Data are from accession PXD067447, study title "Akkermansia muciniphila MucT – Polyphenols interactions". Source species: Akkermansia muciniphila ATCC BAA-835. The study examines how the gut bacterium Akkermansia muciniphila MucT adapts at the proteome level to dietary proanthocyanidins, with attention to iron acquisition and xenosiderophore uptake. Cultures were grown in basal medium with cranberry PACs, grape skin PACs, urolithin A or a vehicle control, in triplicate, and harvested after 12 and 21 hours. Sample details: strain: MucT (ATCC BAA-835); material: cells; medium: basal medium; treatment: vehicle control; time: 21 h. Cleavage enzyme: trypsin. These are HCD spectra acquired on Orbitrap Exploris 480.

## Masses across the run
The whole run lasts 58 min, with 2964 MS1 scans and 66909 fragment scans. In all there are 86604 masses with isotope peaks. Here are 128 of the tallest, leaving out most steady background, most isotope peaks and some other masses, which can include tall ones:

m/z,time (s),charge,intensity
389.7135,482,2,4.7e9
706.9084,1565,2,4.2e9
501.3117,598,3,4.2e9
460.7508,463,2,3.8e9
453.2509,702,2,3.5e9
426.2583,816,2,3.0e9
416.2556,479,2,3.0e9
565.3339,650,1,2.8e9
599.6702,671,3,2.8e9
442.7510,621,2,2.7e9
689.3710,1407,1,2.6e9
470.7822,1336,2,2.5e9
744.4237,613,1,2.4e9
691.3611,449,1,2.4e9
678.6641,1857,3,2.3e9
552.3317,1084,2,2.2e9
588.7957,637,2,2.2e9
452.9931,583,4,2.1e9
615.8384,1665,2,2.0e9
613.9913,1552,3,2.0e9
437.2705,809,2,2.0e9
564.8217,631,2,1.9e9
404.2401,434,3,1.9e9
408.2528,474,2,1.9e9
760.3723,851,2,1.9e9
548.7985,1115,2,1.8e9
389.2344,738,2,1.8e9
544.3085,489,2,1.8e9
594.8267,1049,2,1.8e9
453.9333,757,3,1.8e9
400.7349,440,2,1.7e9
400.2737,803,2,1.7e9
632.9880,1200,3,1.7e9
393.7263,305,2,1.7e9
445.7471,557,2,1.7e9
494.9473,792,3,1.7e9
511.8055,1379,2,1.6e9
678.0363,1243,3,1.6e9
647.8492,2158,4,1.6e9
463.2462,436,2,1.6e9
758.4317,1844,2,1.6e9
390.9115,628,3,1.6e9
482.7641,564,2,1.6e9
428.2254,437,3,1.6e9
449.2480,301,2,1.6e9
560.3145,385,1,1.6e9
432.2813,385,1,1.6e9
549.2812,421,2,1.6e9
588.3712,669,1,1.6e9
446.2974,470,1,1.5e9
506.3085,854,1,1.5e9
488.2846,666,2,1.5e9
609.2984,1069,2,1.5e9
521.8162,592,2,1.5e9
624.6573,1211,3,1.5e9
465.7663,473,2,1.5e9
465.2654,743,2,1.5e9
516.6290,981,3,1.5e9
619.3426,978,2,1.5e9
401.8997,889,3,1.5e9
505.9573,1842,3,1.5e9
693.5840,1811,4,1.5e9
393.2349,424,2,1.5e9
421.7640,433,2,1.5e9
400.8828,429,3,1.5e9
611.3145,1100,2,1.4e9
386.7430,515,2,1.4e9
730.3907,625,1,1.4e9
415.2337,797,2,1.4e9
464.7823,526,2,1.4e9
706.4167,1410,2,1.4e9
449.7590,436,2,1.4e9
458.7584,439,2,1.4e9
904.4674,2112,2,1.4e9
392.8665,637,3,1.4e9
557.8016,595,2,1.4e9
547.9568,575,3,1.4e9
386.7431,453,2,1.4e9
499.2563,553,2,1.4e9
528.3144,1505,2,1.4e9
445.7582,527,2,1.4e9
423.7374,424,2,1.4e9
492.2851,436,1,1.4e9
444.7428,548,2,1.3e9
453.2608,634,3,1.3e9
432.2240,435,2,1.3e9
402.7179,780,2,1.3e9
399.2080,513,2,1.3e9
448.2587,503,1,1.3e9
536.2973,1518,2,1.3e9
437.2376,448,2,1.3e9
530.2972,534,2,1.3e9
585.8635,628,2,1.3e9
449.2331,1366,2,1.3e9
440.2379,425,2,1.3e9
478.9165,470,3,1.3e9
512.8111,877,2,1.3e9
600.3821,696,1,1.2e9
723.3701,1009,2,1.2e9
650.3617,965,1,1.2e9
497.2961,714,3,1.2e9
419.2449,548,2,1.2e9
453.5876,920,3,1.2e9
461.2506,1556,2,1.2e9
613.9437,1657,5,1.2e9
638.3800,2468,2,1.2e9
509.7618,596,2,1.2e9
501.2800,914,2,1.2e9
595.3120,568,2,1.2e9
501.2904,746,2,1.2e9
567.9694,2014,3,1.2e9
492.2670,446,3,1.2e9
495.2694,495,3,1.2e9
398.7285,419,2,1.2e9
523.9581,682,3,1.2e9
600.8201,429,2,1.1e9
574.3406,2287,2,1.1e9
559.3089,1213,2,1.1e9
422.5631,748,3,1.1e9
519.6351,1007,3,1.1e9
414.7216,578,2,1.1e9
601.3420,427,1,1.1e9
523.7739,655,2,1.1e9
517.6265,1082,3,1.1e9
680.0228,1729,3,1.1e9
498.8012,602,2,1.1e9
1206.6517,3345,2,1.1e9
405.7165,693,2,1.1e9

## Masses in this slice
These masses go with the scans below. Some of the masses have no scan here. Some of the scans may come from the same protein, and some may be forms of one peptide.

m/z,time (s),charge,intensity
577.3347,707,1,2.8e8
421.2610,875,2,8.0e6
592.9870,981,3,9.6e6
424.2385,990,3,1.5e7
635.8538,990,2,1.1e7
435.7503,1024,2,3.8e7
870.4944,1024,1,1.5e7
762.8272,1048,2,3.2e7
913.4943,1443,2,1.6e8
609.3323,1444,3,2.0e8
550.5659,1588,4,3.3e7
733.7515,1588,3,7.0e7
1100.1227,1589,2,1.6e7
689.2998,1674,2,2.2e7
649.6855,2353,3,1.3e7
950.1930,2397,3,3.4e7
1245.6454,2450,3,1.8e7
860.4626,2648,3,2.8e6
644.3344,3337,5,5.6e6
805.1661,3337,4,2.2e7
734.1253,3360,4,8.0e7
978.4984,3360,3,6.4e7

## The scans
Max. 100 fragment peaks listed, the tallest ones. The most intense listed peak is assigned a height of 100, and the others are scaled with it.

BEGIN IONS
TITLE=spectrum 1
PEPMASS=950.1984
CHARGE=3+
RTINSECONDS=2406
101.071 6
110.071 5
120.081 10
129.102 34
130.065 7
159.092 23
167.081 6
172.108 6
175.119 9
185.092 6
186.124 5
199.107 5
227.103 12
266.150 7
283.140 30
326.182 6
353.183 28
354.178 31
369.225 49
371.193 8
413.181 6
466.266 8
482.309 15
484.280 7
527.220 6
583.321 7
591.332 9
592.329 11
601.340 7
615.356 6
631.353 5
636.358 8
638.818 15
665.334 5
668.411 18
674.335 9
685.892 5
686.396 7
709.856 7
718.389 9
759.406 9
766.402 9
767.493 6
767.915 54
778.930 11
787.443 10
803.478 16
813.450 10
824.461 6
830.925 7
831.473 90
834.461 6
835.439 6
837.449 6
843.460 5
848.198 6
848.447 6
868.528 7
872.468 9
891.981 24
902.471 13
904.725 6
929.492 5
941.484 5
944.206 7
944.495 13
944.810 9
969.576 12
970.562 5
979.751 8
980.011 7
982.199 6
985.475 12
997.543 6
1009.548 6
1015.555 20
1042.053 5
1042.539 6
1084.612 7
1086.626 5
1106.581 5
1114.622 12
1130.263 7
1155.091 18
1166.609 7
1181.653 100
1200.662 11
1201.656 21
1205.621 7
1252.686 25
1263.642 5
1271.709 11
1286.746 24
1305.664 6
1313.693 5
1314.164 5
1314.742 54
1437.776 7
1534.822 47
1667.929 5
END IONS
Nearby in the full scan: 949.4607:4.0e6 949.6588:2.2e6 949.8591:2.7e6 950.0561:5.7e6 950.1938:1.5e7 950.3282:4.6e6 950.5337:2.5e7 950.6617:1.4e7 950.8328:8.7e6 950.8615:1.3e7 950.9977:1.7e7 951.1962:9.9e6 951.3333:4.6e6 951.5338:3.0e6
Top candidate: LRDVFSIPSVSLPGQAPDTTVSVLPPR
Match confidence: 90%
Not ruled out: nothing close
Fragment matches: imm(Q) (101.071), imm(F) (120.081), internal-PS-18 (167.081), y1 (175.119), internal-PS (185.092), internal-PGQ (283.140), internal-PGQA (354.178), y3 (369.225), internal-PSVS (371.193), y4 (482.309), b4 (484.280), y11^2 (591.332), b11-18^2 (592.329), b11^2 (601.340), b5 (631.353), y6 (668.411), b6 (718.389), y15-17^2 (759.406), y15^2 (767.915), a7 (803.478), b7-18 (813.450), y16^2 (824.461), b7 (831.473), b16^2 (834.461), y8 (868.528), y9 (969.576), b9-18 (997.543), y20^2 (1009.548), b9 (1015.555), y10 (1084.612), a10 (1086.626), b10 (1114.622), y11 (1181.653), b11 (1201.656), y12 (1252.686), a12 (1286.746), b12 (1314.742), y14 (1437.776), y15 (1534.822), b16 (1667.929)

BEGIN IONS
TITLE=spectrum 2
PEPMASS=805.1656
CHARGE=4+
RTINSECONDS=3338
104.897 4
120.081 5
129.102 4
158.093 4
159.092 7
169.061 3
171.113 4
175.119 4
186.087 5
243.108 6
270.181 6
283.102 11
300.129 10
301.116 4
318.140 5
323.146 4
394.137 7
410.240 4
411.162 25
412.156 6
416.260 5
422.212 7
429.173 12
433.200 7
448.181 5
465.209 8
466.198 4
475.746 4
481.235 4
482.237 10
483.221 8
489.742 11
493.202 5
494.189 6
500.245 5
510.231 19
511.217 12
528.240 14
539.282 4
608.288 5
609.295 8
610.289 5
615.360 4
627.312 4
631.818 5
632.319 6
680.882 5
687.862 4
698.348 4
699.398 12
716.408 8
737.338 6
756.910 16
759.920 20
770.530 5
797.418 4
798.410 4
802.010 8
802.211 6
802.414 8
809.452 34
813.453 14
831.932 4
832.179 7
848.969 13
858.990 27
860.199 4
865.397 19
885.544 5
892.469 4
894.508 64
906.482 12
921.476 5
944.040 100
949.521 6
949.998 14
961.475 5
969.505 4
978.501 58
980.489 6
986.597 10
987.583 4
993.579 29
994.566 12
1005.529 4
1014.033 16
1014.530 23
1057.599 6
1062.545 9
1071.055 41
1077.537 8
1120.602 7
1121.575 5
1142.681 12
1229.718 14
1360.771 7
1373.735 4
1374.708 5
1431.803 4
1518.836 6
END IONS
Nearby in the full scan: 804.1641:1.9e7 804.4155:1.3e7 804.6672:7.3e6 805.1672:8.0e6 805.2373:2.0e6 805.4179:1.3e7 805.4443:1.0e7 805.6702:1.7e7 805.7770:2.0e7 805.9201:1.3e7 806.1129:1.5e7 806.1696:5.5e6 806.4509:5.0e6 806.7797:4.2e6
Top candidate: ANHVWEQLVNAGSDAIDEIIAEASKPRQR
Match confidence: 99%
Not ruled out: nothing close
Fragment matches: a2 (158.093), imm(W) (159.092), b2-17 (169.061), y1 (175.119), b2 (186.087), internal-NAG (243.108), b3 (323.146), b4 (422.212), b7^2 (433.200), b8-17^2 (481.235), b8^2 (489.742), b9^2 (539.282), b5 (608.288), b11^2 (631.818), b11^2 M+1 (632.319), y12^2 (699.398), b6 (737.338), y13^2 (756.910), y14^2 (813.453), y15^2 (848.969), b7 (865.397), y16^2 (906.482), y17^2 (949.998), y18-18^2 (969.505), y18^2 (978.501), y19-17^2 (1005.529), y19^2 (1014.033), y19^2 M+1 (1014.530), y20-17^2 (1062.545), y20^2 (1071.055), b9 (1077.537), y21^2 (1120.602)
Likely interfering peptide: EGNQVVAVVSAMSGVTDKLIGLAR (3+), giving b3 (301.116), y4 (416.260), b4 (429.173), b5 (528.240), b6 (627.312), b7 (698.348), b8 (797.418), y9 (986.597), y12 (1229.718), y13 (1360.771), y14 (1431.803), y15 (1518.836)

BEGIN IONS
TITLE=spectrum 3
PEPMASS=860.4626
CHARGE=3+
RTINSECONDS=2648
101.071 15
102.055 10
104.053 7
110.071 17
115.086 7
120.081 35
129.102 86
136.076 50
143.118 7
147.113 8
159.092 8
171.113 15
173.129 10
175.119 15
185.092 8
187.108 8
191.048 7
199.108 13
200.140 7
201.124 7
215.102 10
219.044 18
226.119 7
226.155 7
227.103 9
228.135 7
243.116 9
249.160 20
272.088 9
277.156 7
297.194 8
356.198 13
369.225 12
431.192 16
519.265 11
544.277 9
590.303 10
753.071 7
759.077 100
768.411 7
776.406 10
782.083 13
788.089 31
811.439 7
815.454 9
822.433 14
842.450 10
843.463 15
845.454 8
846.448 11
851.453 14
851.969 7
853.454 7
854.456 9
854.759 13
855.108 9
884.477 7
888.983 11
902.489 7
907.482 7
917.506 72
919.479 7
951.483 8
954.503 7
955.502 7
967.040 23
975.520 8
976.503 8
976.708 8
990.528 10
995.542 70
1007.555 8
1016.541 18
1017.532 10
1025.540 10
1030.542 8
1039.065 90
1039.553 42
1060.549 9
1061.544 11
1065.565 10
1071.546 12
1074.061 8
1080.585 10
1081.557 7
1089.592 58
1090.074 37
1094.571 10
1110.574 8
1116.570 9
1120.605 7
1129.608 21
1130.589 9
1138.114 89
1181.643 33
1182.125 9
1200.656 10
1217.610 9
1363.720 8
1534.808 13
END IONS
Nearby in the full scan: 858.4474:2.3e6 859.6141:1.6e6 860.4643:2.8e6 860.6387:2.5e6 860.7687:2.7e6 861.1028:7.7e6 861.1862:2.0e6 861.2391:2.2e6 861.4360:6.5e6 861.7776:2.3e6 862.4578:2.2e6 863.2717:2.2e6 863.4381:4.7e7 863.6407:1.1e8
Against scan 1, this peptide measures about 269.21 Da lighter. Recurring here: that scan's y1, y3, y11 and y15.
Top candidate: DVFSIPSVSLPGQAPDTTVSVLPPR
Match confidence: 90%
Not ruled out: nothing close
Fragment matches: imm(Q) (101.071), imm(F) (120.081), y1 (175.119), a2 (187.108), b2 (215.102), y3 (369.225), b4-18 (431.192), b5-18 (544.277), y16-18^2 (815.454), precursor-18^3 (854.456), y18^2 (917.506), y11 (1181.643), y13-17 (1363.720), y15 (1534.808)

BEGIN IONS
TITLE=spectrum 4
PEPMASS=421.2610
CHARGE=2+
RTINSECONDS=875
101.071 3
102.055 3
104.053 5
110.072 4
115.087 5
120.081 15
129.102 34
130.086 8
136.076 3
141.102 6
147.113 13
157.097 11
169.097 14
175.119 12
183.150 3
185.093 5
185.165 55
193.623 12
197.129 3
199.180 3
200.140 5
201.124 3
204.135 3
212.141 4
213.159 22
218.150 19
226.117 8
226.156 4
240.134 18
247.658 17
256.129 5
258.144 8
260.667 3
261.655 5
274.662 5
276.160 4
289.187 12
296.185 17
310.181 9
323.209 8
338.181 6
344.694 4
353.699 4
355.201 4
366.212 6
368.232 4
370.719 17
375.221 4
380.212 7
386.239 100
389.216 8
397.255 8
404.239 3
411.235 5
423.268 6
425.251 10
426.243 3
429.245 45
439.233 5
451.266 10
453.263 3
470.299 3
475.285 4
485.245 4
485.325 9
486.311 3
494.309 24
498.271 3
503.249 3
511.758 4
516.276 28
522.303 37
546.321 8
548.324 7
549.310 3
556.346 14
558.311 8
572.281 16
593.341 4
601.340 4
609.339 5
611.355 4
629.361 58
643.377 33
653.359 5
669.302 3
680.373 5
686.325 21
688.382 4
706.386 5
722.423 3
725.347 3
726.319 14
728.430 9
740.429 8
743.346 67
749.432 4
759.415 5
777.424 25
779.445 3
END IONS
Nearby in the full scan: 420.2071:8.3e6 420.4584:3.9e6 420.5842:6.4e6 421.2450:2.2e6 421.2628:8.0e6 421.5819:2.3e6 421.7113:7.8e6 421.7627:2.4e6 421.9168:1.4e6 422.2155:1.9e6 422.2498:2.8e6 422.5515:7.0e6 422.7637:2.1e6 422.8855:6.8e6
Top candidate: LVISPQGK
Match confidence: 99%
Not ruled out: nothing close
Fragment matches: imm(Q) (101.071), y1-18 (129.102), y1-17 (130.086), y1 (147.113), a2 (185.165), y2 (204.135), b2 (213.159), y4-18 (411.235), y4 (429.245), y5-18 (498.271), y5 (516.276), y6-18 (611.355), y6 (629.361), y7 (728.430)
Likely interfering peptide: KLEVMIAAKEK (3+), giving b4 (470.299), y4 (475.285), y5 (546.321), b5 (601.340)

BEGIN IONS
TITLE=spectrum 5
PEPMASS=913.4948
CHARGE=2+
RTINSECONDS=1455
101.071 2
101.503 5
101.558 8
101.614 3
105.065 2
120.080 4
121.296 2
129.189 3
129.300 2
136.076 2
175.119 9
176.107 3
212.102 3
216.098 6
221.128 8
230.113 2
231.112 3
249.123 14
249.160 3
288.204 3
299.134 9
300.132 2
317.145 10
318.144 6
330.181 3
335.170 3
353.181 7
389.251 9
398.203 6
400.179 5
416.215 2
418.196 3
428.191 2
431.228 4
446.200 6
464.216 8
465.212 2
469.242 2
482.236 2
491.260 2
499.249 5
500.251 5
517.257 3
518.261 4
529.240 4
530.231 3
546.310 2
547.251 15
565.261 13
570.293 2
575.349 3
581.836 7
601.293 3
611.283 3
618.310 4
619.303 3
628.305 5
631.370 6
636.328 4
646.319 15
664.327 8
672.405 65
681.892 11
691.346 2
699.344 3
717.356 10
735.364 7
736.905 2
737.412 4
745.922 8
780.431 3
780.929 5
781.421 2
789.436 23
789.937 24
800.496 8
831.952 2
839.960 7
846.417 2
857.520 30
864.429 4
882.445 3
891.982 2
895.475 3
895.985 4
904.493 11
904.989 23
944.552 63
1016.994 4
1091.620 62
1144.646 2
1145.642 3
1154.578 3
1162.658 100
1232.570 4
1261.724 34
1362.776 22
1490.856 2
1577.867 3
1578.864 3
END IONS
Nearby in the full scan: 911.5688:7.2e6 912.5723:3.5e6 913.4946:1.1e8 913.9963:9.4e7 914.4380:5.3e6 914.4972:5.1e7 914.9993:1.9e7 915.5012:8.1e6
Top candidate: FTSQTVAFSGKPSVTIR
Match confidence: 99%
Not ruled out: nothing close
Fragment matches: imm(Q) (101.071), imm(F) (120.080), y1 (175.119), internal-QT-18 (212.102), internal-SQ (216.098), a2 (221.128), internal-QT (230.113), b2-18 (231.112), b2 (249.123), y2 (288.204), internal-TSQ-18 (299.134), internal-TSQ (317.145), b3-18 (318.144), y3 (389.251), internal-SQTV (416.215), internal-TSQT (418.196), b4-18 (446.200), b4 (464.216), y10^2 (546.310), b5-18 (547.251), b5 (565.261), y5 (575.349), y11^2 (581.836), y12^2 (631.370), b6-18 (646.319), b6 (664.327), y6 (672.405), y13^2 (681.892), b7-18 (717.356), b7 (735.364), y14-18^2 (736.905), y14-17^2 (737.412), y14^2 (745.922), y15-18^2 (780.431), y15-17^2 (780.929), y15^2 (789.436), y15^2 M+1 (789.937), y7 (800.496), y16^2 (839.960), y8 (857.520), b8-18 (864.429), b8 (882.445), precursor-18^2 (904.493), precursor-17^2 (904.989), y9 (944.552), y10 (1091.620), y11-18 (1144.646), y11-17 (1145.642), b11 (1154.578), y11 (1162.658), y12 (1261.724), y13 (1362.776), y15 (1577.867), y15 M+1 (1578.864)

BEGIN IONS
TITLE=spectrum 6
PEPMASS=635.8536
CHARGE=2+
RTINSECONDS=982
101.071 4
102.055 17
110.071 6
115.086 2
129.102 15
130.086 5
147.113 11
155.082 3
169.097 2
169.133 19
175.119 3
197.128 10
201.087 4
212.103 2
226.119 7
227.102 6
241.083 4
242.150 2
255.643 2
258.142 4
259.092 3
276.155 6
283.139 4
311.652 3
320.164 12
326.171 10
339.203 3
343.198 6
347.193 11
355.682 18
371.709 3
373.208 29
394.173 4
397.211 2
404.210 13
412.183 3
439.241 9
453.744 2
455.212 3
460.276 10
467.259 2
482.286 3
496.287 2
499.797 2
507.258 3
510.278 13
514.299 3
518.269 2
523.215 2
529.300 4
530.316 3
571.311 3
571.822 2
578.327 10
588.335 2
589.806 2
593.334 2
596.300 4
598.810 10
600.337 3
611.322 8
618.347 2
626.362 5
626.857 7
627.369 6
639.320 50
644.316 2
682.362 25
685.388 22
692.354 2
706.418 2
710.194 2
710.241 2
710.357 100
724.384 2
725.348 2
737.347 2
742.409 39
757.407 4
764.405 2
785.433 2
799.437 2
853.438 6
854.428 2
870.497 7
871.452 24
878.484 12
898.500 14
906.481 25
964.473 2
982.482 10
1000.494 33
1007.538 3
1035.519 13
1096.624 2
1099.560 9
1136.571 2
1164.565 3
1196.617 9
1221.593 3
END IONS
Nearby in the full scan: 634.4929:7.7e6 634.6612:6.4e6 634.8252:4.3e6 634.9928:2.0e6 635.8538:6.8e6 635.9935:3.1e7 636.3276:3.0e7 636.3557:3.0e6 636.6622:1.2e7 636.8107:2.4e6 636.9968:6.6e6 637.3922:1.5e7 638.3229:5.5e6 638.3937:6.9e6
Top candidate: AGGSKLLDGVPEK
Match confidence: 99%
Not ruled out: nothing close
Fragment matches: a2 (101.071), imm(E) (102.055), y1-18 (129.102), y1-17 (130.086), y1 (147.113), y2-18 (258.142), y2 (276.155), b8^2 (371.709), y3 (373.208), b6-18 (496.287), y9^2 (499.797), b6 (514.299), y5 (529.300), y11^2 (571.822), y12^2 (600.337), b8 (742.409), y7 (757.407), b9 (799.437), y8 (870.497), b10 (898.500)
Likely interfering peptide: RGPQAEAPVEEGPQLAEK (3+), giving y3 (347.193), b4 (439.241), y4 (460.276), b5 (510.278), y5 (588.335), b6 (639.320), y6 (685.388), b7 (710.357), y8 (871.452), b9 (906.481), y9 (1000.494), b10 (1035.519), y10 (1099.560), b11 (1164.565), y11 (1196.617), b12 (1221.593)

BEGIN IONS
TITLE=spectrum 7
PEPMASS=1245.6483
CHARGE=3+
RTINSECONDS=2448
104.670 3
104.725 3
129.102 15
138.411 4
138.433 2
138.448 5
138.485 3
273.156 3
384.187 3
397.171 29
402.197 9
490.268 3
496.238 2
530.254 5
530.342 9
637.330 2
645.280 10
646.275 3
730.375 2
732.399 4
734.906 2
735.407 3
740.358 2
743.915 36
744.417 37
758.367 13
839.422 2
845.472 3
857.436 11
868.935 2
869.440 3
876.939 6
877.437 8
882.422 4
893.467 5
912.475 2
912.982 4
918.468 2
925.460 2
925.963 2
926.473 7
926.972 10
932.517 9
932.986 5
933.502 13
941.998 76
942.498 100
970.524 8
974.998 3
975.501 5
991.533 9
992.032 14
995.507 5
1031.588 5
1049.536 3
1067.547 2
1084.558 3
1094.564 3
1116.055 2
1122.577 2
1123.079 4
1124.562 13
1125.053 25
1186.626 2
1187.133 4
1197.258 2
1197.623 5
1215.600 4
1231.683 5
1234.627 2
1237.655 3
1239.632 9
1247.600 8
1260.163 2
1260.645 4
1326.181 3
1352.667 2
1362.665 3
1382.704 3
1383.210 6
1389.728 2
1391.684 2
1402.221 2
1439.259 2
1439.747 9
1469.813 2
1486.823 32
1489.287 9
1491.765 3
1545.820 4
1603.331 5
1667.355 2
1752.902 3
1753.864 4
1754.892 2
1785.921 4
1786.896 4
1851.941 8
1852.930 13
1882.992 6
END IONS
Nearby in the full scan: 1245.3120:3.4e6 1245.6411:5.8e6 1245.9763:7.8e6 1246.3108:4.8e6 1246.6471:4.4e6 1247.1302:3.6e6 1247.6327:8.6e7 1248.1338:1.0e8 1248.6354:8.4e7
Top candidate: SGKEQDIILSMFKFDVPPSDPGTSLVSLTDRNLK
Match confidence: 60%
Not ruled out: nothing close
Fragment matches: y1-18 (129.102), b3 (273.156), b4-18 (384.187), b4 (402.197), b5 (530.254), y4 (530.342), b6 (645.280), b13-18^2 (730.375), b7-18 (740.358), b7 (758.367), y32^3 (1197.623), precursor-18^3 (1239.632), y27^2 (1489.287), b29^2 (1545.820), b30^2 (1603.331), y30^2 (1667.355), b33-18^2 (1785.921)

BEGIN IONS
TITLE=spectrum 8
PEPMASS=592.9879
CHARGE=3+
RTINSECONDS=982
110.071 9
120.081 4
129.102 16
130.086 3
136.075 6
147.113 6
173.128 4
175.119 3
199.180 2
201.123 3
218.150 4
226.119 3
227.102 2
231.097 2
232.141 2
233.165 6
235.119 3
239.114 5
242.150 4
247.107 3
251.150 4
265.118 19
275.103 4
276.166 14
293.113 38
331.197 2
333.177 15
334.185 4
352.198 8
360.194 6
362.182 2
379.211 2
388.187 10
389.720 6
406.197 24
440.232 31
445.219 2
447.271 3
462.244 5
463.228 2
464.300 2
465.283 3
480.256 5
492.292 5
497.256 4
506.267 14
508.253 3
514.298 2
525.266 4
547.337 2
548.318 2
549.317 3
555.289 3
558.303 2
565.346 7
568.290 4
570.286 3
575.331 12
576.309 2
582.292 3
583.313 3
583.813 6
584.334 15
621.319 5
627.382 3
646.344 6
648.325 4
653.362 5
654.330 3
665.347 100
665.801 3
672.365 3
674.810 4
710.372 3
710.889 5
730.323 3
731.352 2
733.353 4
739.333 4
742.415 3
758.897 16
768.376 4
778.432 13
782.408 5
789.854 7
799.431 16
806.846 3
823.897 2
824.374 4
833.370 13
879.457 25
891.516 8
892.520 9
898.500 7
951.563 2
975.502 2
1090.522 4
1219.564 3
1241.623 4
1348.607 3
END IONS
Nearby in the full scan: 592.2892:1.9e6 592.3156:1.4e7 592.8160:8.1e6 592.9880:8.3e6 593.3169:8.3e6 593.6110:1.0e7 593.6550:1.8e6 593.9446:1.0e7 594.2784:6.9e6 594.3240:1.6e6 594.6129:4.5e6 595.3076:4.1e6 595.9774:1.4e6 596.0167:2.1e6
Against scan 6, this peptide measures about 506.25 Da heavier. Recurring here: scan 6's b6, b8, b9, b10 and y1. Shifted by that mass: scan 6's y2 to 782.408 (y7 here), y3 to 879.457 (y8 here).
Top candidate: AGGSKLLDGVPEKSGAYK
Match confidence: 98%
Not ruled out: nothing close
Fragment matches: y1-18 (129.102), y1-17 (130.086), imm(Y) (136.075), y1 (147.113), y8^2 (440.232), b6 (514.298), y5 (525.266), b7 (627.382), y6 (653.362), b8 (742.415), y7 (782.408), b9 (799.431), y8 (879.457), b10 (898.500)
Likely interfering peptide: EYLLPAHQGR (2+), giving y1 (175.119), y2 (232.141), b2 (293.113), b3 (406.197), y4 (497.256), y5 (568.290), y6 (665.347), y7 (778.432), y8 (891.516)

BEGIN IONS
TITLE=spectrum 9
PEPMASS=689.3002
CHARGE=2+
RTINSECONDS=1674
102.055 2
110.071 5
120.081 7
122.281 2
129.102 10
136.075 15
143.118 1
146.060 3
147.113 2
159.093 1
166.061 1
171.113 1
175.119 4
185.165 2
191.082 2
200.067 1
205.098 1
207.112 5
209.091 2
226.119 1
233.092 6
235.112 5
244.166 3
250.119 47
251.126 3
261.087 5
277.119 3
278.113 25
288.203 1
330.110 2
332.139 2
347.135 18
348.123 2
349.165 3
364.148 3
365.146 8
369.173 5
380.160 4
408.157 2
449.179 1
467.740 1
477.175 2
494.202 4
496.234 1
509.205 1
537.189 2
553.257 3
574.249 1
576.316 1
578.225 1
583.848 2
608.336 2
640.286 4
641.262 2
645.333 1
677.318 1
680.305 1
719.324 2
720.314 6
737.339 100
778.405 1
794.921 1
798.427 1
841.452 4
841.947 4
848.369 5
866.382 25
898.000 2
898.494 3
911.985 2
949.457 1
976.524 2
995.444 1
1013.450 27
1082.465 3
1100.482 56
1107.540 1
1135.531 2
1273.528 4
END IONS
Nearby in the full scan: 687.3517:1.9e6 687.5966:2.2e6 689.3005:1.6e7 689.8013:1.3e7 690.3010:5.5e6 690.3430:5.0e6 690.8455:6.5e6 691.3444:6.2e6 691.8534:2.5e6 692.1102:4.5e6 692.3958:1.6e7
Top candidate: NYSFEPSGFC(pam)R
Match confidence: 90%
Not ruled out: nothing close
Fragment matches: imm(E) (102.055), imm(F) (120.081), imm(Y) (136.075), y1 (175.119), internal-GF (205.098), a2 (250.119), b2-17 (261.087), internal-FE (277.119), b2 (278.113), y2-17 (332.139), b3-18 (347.135), y2 (349.165), internal-SFE (364.148), b3 (365.146), y6^2 (369.173), b4-18 (494.202), y3 (496.234), y4 (553.257), y5 (640.286), b5 (641.262), y6-18 (719.324), y6-17 (720.314), y6 (737.339), y7-18 (848.369), y7 (866.382), y8-18 (995.444), y8 (1013.450), y9-18 (1082.465), y9 (1100.482)

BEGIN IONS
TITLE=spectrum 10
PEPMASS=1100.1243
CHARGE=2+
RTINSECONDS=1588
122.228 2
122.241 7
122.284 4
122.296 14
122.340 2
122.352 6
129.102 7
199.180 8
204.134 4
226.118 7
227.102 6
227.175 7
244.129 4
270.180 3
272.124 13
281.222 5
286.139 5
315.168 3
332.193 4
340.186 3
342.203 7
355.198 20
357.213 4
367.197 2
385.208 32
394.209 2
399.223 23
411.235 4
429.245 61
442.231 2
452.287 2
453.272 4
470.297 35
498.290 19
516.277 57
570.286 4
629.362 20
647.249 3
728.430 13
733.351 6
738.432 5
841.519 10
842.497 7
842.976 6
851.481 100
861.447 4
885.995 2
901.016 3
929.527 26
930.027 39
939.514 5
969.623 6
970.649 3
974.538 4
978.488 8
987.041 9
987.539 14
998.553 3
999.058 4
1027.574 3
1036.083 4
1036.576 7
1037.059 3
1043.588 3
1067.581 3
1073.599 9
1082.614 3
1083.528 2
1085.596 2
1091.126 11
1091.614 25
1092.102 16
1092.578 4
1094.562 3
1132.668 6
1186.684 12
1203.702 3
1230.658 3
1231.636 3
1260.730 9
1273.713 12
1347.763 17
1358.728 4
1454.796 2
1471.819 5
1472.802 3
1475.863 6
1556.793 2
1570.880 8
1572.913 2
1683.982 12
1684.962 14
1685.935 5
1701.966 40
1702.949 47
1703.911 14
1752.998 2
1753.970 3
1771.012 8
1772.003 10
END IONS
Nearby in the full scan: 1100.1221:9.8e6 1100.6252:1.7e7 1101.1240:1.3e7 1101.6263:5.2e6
Relative to scan 4, the neutral mass is about 1357.73 Da heavier. The peaks in common include that scan's y2, y4, y5, y6 and y7. Shifted by that mass: scan 4's b2 to 1570.880 (b15 here).
Top candidate: LLDGVPEKSGAYKLVISPQGK
Match confidence: 99%
Not ruled out: nothing close
Fragment matches: y1-18 (129.102), a2 (199.180), y2 (204.134), internal-PQ (226.118), internal-PE (227.102), b2 (227.175), internal-DGV (272.124), internal-LDG (286.139), y3-17 (315.168), y3 (332.193), b3 (342.203), internal-PEK (355.198), internal-LDGV (385.208), b4 (399.223), y4-18 (411.235), y4 (429.245), internal-PEKS (442.231), a5 (470.297), b5 (498.290), y5 (516.277), internal-PEKSGA (570.286), y6 (629.362), y7 (728.430), y14^2 (738.432), y8 (841.519), b16^2 (842.497), y16-17^2 (842.976), y16^2 (851.481), b17^2 (885.995), y17^2 (901.016), y18^2 (929.527), y18^2 M+1 (930.027), b9 (939.514), y9 (969.623), y19^2 (987.041), y19^2 M+1 (987.539), b19^2 (998.553), b19^2 M+1 (999.058), y20^2 (1043.588), b11 (1067.581), precursor-18^2 (1091.126), precursor-17^2 (1091.614), y10 (1132.668), y11-17 (1186.684), y11 (1203.702), y12 (1260.730), y13 (1347.763), b13 (1358.728), b14-17 (1454.796), b14 (1471.819), y14 (1475.863), b15 (1570.880), b16 (1683.982), y16 (1701.966), b17-18 (1752.998), b17-17 (1753.970), b17 (1771.012), b17 M+1 (1772.003)

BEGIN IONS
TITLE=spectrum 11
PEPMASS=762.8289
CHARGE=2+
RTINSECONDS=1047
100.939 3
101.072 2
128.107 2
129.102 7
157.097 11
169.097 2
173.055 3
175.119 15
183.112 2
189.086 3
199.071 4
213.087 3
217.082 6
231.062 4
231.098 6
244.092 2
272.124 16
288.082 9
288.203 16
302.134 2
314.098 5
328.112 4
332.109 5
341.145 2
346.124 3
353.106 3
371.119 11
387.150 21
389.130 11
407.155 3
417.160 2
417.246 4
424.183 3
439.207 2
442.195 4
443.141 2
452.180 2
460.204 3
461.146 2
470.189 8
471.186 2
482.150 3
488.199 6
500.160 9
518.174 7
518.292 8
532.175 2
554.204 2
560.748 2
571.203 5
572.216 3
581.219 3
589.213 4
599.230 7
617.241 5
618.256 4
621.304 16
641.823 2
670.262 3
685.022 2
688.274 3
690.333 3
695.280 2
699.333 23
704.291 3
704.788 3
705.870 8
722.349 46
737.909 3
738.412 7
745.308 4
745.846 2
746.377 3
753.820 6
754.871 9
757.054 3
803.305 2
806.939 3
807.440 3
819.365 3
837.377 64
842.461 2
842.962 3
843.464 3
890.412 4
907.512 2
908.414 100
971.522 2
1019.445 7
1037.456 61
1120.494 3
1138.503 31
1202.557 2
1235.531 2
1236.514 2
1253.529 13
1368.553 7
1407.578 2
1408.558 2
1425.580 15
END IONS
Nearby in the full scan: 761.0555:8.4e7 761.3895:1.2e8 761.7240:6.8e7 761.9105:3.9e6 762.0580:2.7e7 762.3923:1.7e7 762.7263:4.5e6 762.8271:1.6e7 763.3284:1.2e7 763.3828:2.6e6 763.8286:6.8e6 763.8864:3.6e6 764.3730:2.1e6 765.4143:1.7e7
Top candidate: VGDDTEADTCTEIR
Match confidence: 99%
Not ruled out: nothing close
Fragment matches: a2 (129.102), b2 (157.097), internal-GD (173.055), y1 (175.119), internal-DT-28 (189.086), internal-DT-18 (199.071), internal-TE-18 (213.087), internal-DT (217.082), internal-DD (231.062), internal-TE (231.098), b3 (272.124), internal-GDD (288.082), y2 (288.203), internal-TEA (302.134), internal-DDT-18 (314.098), internal-DTE-18 (328.112), internal-DDT (332.109), internal-DTE (346.124), b4 (387.150), internal-GDDT (389.130), internal-DTEA (417.160), y3 (417.246), a5 (460.204), b5-18 (470.189), b5 (488.199), y4 (518.292), y10-18^2 (560.748), b6-18 (599.230), b6 (617.241), y5 (621.304), b7-18 (670.262), b7 (688.274), y13-18^2 (704.291), y13-18^2 M+1 (704.788), y6 (722.349), precursor-18^2 (753.820), b8 (803.305), y7-18 (819.365), y7 (837.377), y8 (908.414), y9-18 (1019.445), y9 (1037.456), y10-18 (1120.494), y10 (1138.503), y11-18 (1235.531), y11-17 (1236.514), y11 (1253.529), y12 (1368.553), y13-18 (1407.578), y13-17 (1408.558), y13 (1425.580)

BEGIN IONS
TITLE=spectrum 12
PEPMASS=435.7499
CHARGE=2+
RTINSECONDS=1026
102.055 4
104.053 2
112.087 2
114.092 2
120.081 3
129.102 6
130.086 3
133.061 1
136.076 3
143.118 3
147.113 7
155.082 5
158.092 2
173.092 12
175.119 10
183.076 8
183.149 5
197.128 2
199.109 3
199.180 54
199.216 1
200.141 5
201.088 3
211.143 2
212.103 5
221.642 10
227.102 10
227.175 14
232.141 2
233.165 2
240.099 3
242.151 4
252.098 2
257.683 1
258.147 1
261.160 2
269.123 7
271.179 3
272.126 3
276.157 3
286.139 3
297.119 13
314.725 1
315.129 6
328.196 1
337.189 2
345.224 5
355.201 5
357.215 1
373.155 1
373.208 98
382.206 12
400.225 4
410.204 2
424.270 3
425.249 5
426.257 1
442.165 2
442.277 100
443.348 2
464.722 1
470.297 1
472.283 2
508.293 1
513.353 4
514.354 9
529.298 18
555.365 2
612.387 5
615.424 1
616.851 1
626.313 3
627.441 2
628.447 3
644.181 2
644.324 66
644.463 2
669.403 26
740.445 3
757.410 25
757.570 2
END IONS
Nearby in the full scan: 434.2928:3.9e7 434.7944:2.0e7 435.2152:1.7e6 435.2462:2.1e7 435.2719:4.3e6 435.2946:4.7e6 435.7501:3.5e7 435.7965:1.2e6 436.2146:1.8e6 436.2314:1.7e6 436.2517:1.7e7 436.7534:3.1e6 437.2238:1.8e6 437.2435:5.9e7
Compared with scan 6, this peptide measures about 400.21 Da lighter. Shared peaks include scan 6's y1, y2, y3, y5 and y7.
Top candidate: LLDGVPEK
Match confidence: 99%
Not ruled out: nothing close
Fragment matches: imm(E) (102.055), y1-18 (129.102), y1-17 (130.086), y1 (147.113), internal-VP (197.128), internal-PE-28 (199.109), a2 (199.180), internal-PE (227.102), b2 (227.175), y2-18 (258.147), internal-DGV (272.126), y2 (276.157), internal-LDG (286.139), y3-18 (355.201), y3 (373.208), y5 (529.298), y6-18 (626.313), y6 (644.324), y7 (757.410)

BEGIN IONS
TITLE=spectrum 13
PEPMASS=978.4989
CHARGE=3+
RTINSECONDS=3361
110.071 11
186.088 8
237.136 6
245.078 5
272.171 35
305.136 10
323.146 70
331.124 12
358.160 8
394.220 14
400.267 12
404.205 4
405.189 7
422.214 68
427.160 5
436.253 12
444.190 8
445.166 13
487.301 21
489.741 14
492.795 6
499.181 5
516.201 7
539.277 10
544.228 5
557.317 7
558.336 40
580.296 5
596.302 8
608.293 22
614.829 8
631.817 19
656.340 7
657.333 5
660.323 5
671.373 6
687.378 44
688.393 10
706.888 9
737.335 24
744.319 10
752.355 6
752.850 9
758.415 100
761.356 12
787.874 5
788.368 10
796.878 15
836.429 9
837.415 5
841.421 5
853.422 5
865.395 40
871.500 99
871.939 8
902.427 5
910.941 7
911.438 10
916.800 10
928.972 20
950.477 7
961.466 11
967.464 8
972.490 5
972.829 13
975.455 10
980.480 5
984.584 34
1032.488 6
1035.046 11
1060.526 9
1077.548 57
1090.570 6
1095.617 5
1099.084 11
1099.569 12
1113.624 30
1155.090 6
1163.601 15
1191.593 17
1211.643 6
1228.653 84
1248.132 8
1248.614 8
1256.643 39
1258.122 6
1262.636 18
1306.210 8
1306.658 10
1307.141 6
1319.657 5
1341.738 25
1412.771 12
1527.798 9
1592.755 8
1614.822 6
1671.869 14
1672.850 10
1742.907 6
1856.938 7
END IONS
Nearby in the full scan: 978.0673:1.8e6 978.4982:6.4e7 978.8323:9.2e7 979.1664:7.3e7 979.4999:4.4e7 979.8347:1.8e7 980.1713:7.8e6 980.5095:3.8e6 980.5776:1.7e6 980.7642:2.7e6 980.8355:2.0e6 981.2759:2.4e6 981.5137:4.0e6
Compared with scan 2, the neutral mass is about 284.16 Da lighter. Shared peaks include that scan's b4, b5, b6, b7, b8^2, b9, b9^2 and b11^2. Shifted by that mass, divided by the ion's charge: scan 2's y12^2 to 557.317 (y10^2 here), y13^2 to 614.829 (y11^2 here), y14^2 to 671.373 (y12^2 here), y15^2 to 706.888 (y13^2 here), y18^2 to 836.429 (y16^2 here).
Top candidate: ANHVWEQLVNAGSDAIDEIIAEASKPR
Match confidence: 99%
Not ruled out: nothing close
Fragment matches: imm(H) (110.071), b2 (186.088), internal-HV (237.136), internal-DE (245.078), y2 (272.171), b3-18 (305.136), b3 (323.146), internal-AGSD (331.124), internal-IDE (358.160), a4 (394.220), y3 (400.267), b4-18 (404.205), b4-17 (405.189), b4 (422.214), y8^2 (436.253), internal-WEQ (444.190), y4 (487.301), b8^2 (489.741), y9^2 (492.795), b9^2 (539.277), y10^2 (557.317), y5 (558.336), a5 (580.296), b10^2 (596.302), b5 (608.293), y11^2 (614.829), b11^2 (631.817), b12^2 (660.323), y12^2 (671.373), y6 (687.378), y13^2 (706.888), b6 (737.335), b14-18^2 (752.355), b14-17^2 (752.850), y7 (758.415), b14^2 (761.356), b15-18^2 (787.874), b15-17^2 (788.368), b15^2 (796.878), y16^2 (836.429), b16^2 (853.422), b7 (865.395), y8 (871.500), y17^2 (871.939), b17-17^2 (902.427), b17^2 (910.941), b17^2 M+1 (911.438), y25^3 (916.800), y18^2 (928.972), b8-17 (961.466), precursor-18^3 (972.490), precursor-17^3 (972.829), b18^2 (975.455), y9 (984.584), y20^2 (1035.046), b9-17 (1060.526), b9 (1077.548), y21-17^2 (1090.570), y10-18 (1095.617), y21^2 (1099.084), y10 (1113.624), y22-17^2 (1155.090), y22^2 (1163.601), b10 (1191.593), y11-17 (1211.643), y11 (1228.653), y23-17^2 (1248.132), y23^2 (1256.643), b11 (1262.636), b12 (1319.657), y12 (1341.738), y13 (1412.771), y14 (1527.798), b15 (1592.755), y15 (1614.822), y16 (1671.869), y17 (1742.907), y18 (1856.938)

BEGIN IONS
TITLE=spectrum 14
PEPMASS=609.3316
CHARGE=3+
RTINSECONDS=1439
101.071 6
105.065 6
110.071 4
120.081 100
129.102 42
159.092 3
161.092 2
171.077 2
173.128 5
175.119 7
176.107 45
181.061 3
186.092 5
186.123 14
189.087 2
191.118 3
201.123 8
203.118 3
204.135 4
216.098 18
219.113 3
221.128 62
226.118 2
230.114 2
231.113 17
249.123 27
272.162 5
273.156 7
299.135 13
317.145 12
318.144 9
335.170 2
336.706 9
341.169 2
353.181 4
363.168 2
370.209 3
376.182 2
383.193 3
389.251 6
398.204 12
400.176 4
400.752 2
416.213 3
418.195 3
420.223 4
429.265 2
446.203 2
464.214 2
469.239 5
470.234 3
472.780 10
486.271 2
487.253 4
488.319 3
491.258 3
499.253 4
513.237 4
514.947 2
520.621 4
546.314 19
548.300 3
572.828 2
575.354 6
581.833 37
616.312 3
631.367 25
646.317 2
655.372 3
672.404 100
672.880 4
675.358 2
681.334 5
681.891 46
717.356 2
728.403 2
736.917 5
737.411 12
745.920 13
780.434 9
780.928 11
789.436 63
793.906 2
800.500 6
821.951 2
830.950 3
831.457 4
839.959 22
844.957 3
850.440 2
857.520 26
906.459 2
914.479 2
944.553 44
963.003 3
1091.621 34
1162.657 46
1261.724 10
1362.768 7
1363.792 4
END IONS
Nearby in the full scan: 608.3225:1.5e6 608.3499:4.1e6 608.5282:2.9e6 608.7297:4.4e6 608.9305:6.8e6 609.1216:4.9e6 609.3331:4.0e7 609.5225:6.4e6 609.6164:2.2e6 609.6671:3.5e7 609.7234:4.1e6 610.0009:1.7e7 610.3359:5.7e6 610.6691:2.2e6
The same neutral mass as scan 5, at another charge and at about the same time. Shared peaks include that scan's y11^2, y12, y12^2, y13, y13^2, y14^2, y15^2 and y16^2.
Top candidate: FTSQTVAFSGKPSVTIR
Match confidence: 99%
Not ruled out: nothing close
Fragment matches: imm(Q) (101.071), imm(F) (120.081), internal-TS-28 (161.092), internal-TS-18 (171.077), internal-TV-28 (173.128), y1 (175.119), y3-18^2 (186.123), internal-TS (189.087), internal-AF-28 (191.118), internal-TV (201.123), internal-SQ (216.098), internal-AF (219.113), a2 (221.128), internal-QT (230.114), b2-18 (231.113), b2 (249.123), internal-TVA (272.162), internal-SGK (273.156), internal-TSQ-18 (299.135), internal-TSQ (317.145), b3-18 (318.144), y6^2 (336.706), internal-AFSG (363.168), internal-SGKP (370.209), y3 (389.251), y7^2 (400.752), internal-SQTV (416.213), internal-TSQT (418.195), internal-FSGK (420.223), y8^2 (429.265), b4-18 (446.203), b4 (464.214), y9^2 (472.780), y4 (488.319), y10^2 (546.314), y11-18^2 (572.828), y5 (575.354), y11^2 (581.833), y12^2 (631.367), b6-18 (646.317), y6-17 (655.372), y6 (672.404), y13-18^2 (672.880), y13^2 (681.891), b7-18 (717.356), y14-18^2 (736.917), y14-17^2 (737.411), y14^2 (745.920), y15-18^2 (780.434), y15-17^2 (780.928), y15^2 (789.436), y7 (800.500), y16-18^2 (830.950), y16-18^2 M+1 (831.457), y16^2 (839.959), y8 (857.520), y9 (944.553), y10 (1091.621), y11 (1162.657), y12 (1261.724), y13 (1362.768)

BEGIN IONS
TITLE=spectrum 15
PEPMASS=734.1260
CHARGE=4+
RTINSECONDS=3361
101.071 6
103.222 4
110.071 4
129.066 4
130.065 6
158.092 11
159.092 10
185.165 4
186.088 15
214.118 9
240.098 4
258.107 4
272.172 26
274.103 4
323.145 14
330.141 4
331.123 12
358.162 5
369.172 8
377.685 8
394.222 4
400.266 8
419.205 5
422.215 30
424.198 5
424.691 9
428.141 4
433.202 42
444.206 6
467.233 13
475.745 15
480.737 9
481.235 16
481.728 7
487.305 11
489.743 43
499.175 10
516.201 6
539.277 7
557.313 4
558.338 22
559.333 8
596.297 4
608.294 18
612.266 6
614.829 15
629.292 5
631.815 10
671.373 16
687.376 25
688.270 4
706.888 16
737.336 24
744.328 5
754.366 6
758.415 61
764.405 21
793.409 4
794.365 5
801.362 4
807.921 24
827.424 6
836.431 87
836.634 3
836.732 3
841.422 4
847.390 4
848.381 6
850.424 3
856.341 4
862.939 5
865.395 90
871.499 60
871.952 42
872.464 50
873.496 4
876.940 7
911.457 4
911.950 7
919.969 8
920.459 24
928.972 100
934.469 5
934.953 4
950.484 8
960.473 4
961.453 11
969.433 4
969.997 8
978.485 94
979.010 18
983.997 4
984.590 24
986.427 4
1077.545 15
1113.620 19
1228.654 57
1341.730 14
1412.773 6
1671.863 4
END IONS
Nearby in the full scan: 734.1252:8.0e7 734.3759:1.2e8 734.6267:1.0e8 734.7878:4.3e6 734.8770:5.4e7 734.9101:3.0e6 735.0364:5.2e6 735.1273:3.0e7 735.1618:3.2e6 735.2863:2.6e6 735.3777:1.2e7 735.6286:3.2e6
The same neutral mass as scan 13, at another charge and at about the same time. Recurring here: scan 13's y12, y12^2, y13, y13^2, y16, y16^2, y17^2 and y18^2.
Top candidate: ANHVWEQLVNAGSDAIDEIIAEASKPR
Match confidence: 99%
Not ruled out: nothing close
Fragment matches: imm(Q) (101.071), imm(H) (110.071), internal-AG (129.066), a2 (158.092), imm(W) (159.092), b2 (186.088), internal-VN (214.118), internal-EQ-18 (240.098), internal-EQ (258.107), y2 (272.172), internal-SDA (274.103), b3 (323.145), internal-NAGS (330.141), internal-AGSD (331.123), internal-IDE (358.162), b6^2 (369.172), a4 (394.222), y3 (400.266), b4 (422.215), b7-18^2 (424.198), b7-17^2 (424.691), b7^2 (433.202), b8-18^2 (480.737), b8-17^2 (481.235), b8^2 (489.743), b9^2 (539.277), y10^2 (557.313), y5 (558.338), b10^2 (596.297), b5 (608.294), y11^2 (614.829), b11^2 (631.815), y12^2 (671.373), y6 (687.376), y13^2 (706.888), b6 (737.336), y7 (758.415), y14^2 (764.405), y15^2 (807.921), y16-18^2 (827.424), y16^2 (836.431), b7-18 (847.390), y17-18^2 (862.939), b7 (865.395), y8 (871.499), y17^2 (871.952), y18-18^2 (919.969), b26^3 (920.459), y18^2 (928.972), a8 (950.484), b8-18 (960.473), b8-17 (961.453), y19-17^2 (969.997), b8 (978.485), y9 (984.590), b9 (1077.545), y10 (1113.620), y11 (1228.654), y12 (1341.730), y13 (1412.773), y16 (1671.863)

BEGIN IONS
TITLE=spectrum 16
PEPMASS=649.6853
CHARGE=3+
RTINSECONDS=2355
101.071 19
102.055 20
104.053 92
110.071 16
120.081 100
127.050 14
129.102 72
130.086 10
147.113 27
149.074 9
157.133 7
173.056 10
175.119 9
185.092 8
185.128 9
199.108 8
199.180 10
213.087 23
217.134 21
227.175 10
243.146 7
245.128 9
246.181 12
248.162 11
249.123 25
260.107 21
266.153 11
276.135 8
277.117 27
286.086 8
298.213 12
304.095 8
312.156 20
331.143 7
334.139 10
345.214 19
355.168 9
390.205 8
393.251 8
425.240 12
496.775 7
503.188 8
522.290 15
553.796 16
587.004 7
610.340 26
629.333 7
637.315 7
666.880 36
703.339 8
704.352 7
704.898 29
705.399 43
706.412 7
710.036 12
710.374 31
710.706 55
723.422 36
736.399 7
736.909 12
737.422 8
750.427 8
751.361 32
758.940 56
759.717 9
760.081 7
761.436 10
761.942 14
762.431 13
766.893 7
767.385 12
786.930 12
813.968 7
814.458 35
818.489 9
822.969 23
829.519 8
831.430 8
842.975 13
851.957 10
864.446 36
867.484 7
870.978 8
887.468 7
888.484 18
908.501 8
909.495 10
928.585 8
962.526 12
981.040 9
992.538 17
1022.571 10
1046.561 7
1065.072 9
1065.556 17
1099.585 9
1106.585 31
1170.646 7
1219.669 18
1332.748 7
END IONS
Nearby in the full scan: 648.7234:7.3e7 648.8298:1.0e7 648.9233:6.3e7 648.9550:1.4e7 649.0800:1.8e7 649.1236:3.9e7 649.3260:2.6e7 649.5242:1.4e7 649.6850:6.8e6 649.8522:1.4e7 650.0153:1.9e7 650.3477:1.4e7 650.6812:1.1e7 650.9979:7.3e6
Top candidate: GDMQALLLNKINNEFVK
Match confidence: 90%
Not ruled out: nothing close
Fragment matches: imm(Q) (101.071), imm(E) (102.055), imm(M) (104.053), imm(F) (120.081), y1-18 (129.102), y1-17 (130.086), y1 (147.113), b2 (173.056), y2 (246.181), b3-18 (286.086), b3 (304.095), y3 (393.251), b5 (503.188), y4 (522.290), y14-17^2 (813.968)

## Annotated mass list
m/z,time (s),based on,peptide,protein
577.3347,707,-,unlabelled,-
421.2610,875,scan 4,LVISPQGK,Hyalurononglucosaminidase (B2ULA9)
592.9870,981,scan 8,AGGSKLLDGVPEKSGAYK,Hyalurononglucosaminidase (B2ULA9)
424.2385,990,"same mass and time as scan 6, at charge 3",AGGSKLLDGVPEK,Hyalurononglucosaminidase (B2ULA9)
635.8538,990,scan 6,AGGSKLLDGVPEK,Hyalurononglucosaminidase (B2ULA9)
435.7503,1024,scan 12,LLDGVPEK,Hyalurononglucosaminidase (B2ULA9)
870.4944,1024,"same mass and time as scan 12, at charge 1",LLDGVPEK,Hyalurononglucosaminidase (B2ULA9)
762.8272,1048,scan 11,VGDDTEADTCTEIR,Vitamin B12-dependent ribonucleotide reductase (B2UNR7)
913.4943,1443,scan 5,FTSQTVAFSGKPSVTIR,Hyalurononglucosaminidase (B2ULA9)
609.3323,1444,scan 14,FTSQTVAFSGKPSVTIR,Hyalurononglucosaminidase (B2ULA9)
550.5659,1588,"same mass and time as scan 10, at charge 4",LLDGVPEKSGAYKLVISPQGK,Hyalurononglucosaminidase (B2ULA9)
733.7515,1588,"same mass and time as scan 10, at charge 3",LLDGVPEKSGAYKLVISPQGK,Hyalurononglucosaminidase (B2ULA9)
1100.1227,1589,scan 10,LLDGVPEKSGAYKLVISPQGK,Hyalurononglucosaminidase (B2ULA9)
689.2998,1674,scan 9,NYSFEPSGFC(pam)R,Vitamin B12-dependent ribonucleotide reductase (B2UNR7)
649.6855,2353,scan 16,GDMQALLLNKINNEFVK,a variant or close relative of Hyalurononglucosaminidase (B2ULA9)
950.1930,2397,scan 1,LRDVFSIPSVSLPGQAPDTTVSVLPPR,Vitamin B12-dependent ribonucleotide reductase (B2UNR7)
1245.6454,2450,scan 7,SGKEQDIILSMFKFDVPPSDPGTSLVSLTDRNLK (uncertain),"a variant or close relative of Hyalurononglucosaminidase (B2ULA9), if the peptide is right"
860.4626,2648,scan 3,DVFSIPSVSLPGQAPDTTVSVLPPR,Vitamin B12-dependent ribonucleotide reductase (B2UNR7)
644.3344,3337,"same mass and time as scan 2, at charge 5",ANHVWEQLVNAGSDAIDEIIAEASKPRQR,Vitamin B12-dependent ribonucleotide reductase (B2UNR7)
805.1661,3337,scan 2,ANHVWEQLVNAGSDAIDEIIAEASKPRQR,Vitamin B12-dependent ribonucleotide reductase (B2UNR7)
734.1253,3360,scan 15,ANHVWEQLVNAGSDAIDEIIAEASKPR,Vitamin B12-dependent ribonucleotide reductase (B2UNR7)
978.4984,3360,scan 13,ANHVWEQLVNAGSDAIDEIIAEASKPR,Vitamin B12-dependent ribonucleotide reductase (B2UNR7)

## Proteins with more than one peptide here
- Scans 1, 2, 3, 9, 11, 13 and 15: 6 peptides of Vitamin B12-dependent ribonucleotide reductase (Amuc_1970, B2UNR7). These scans cover residues 938-966, 1043-1067 and 1092-1118 of its 1180 residues.
- Scans 4, 5, 6, 8, 10, 12, 14 and 16: 7 peptides of Hyalurononglucosaminidase (Amuc_0052, B2ULA9) or of its close relatives. Scan 7 may belong here too.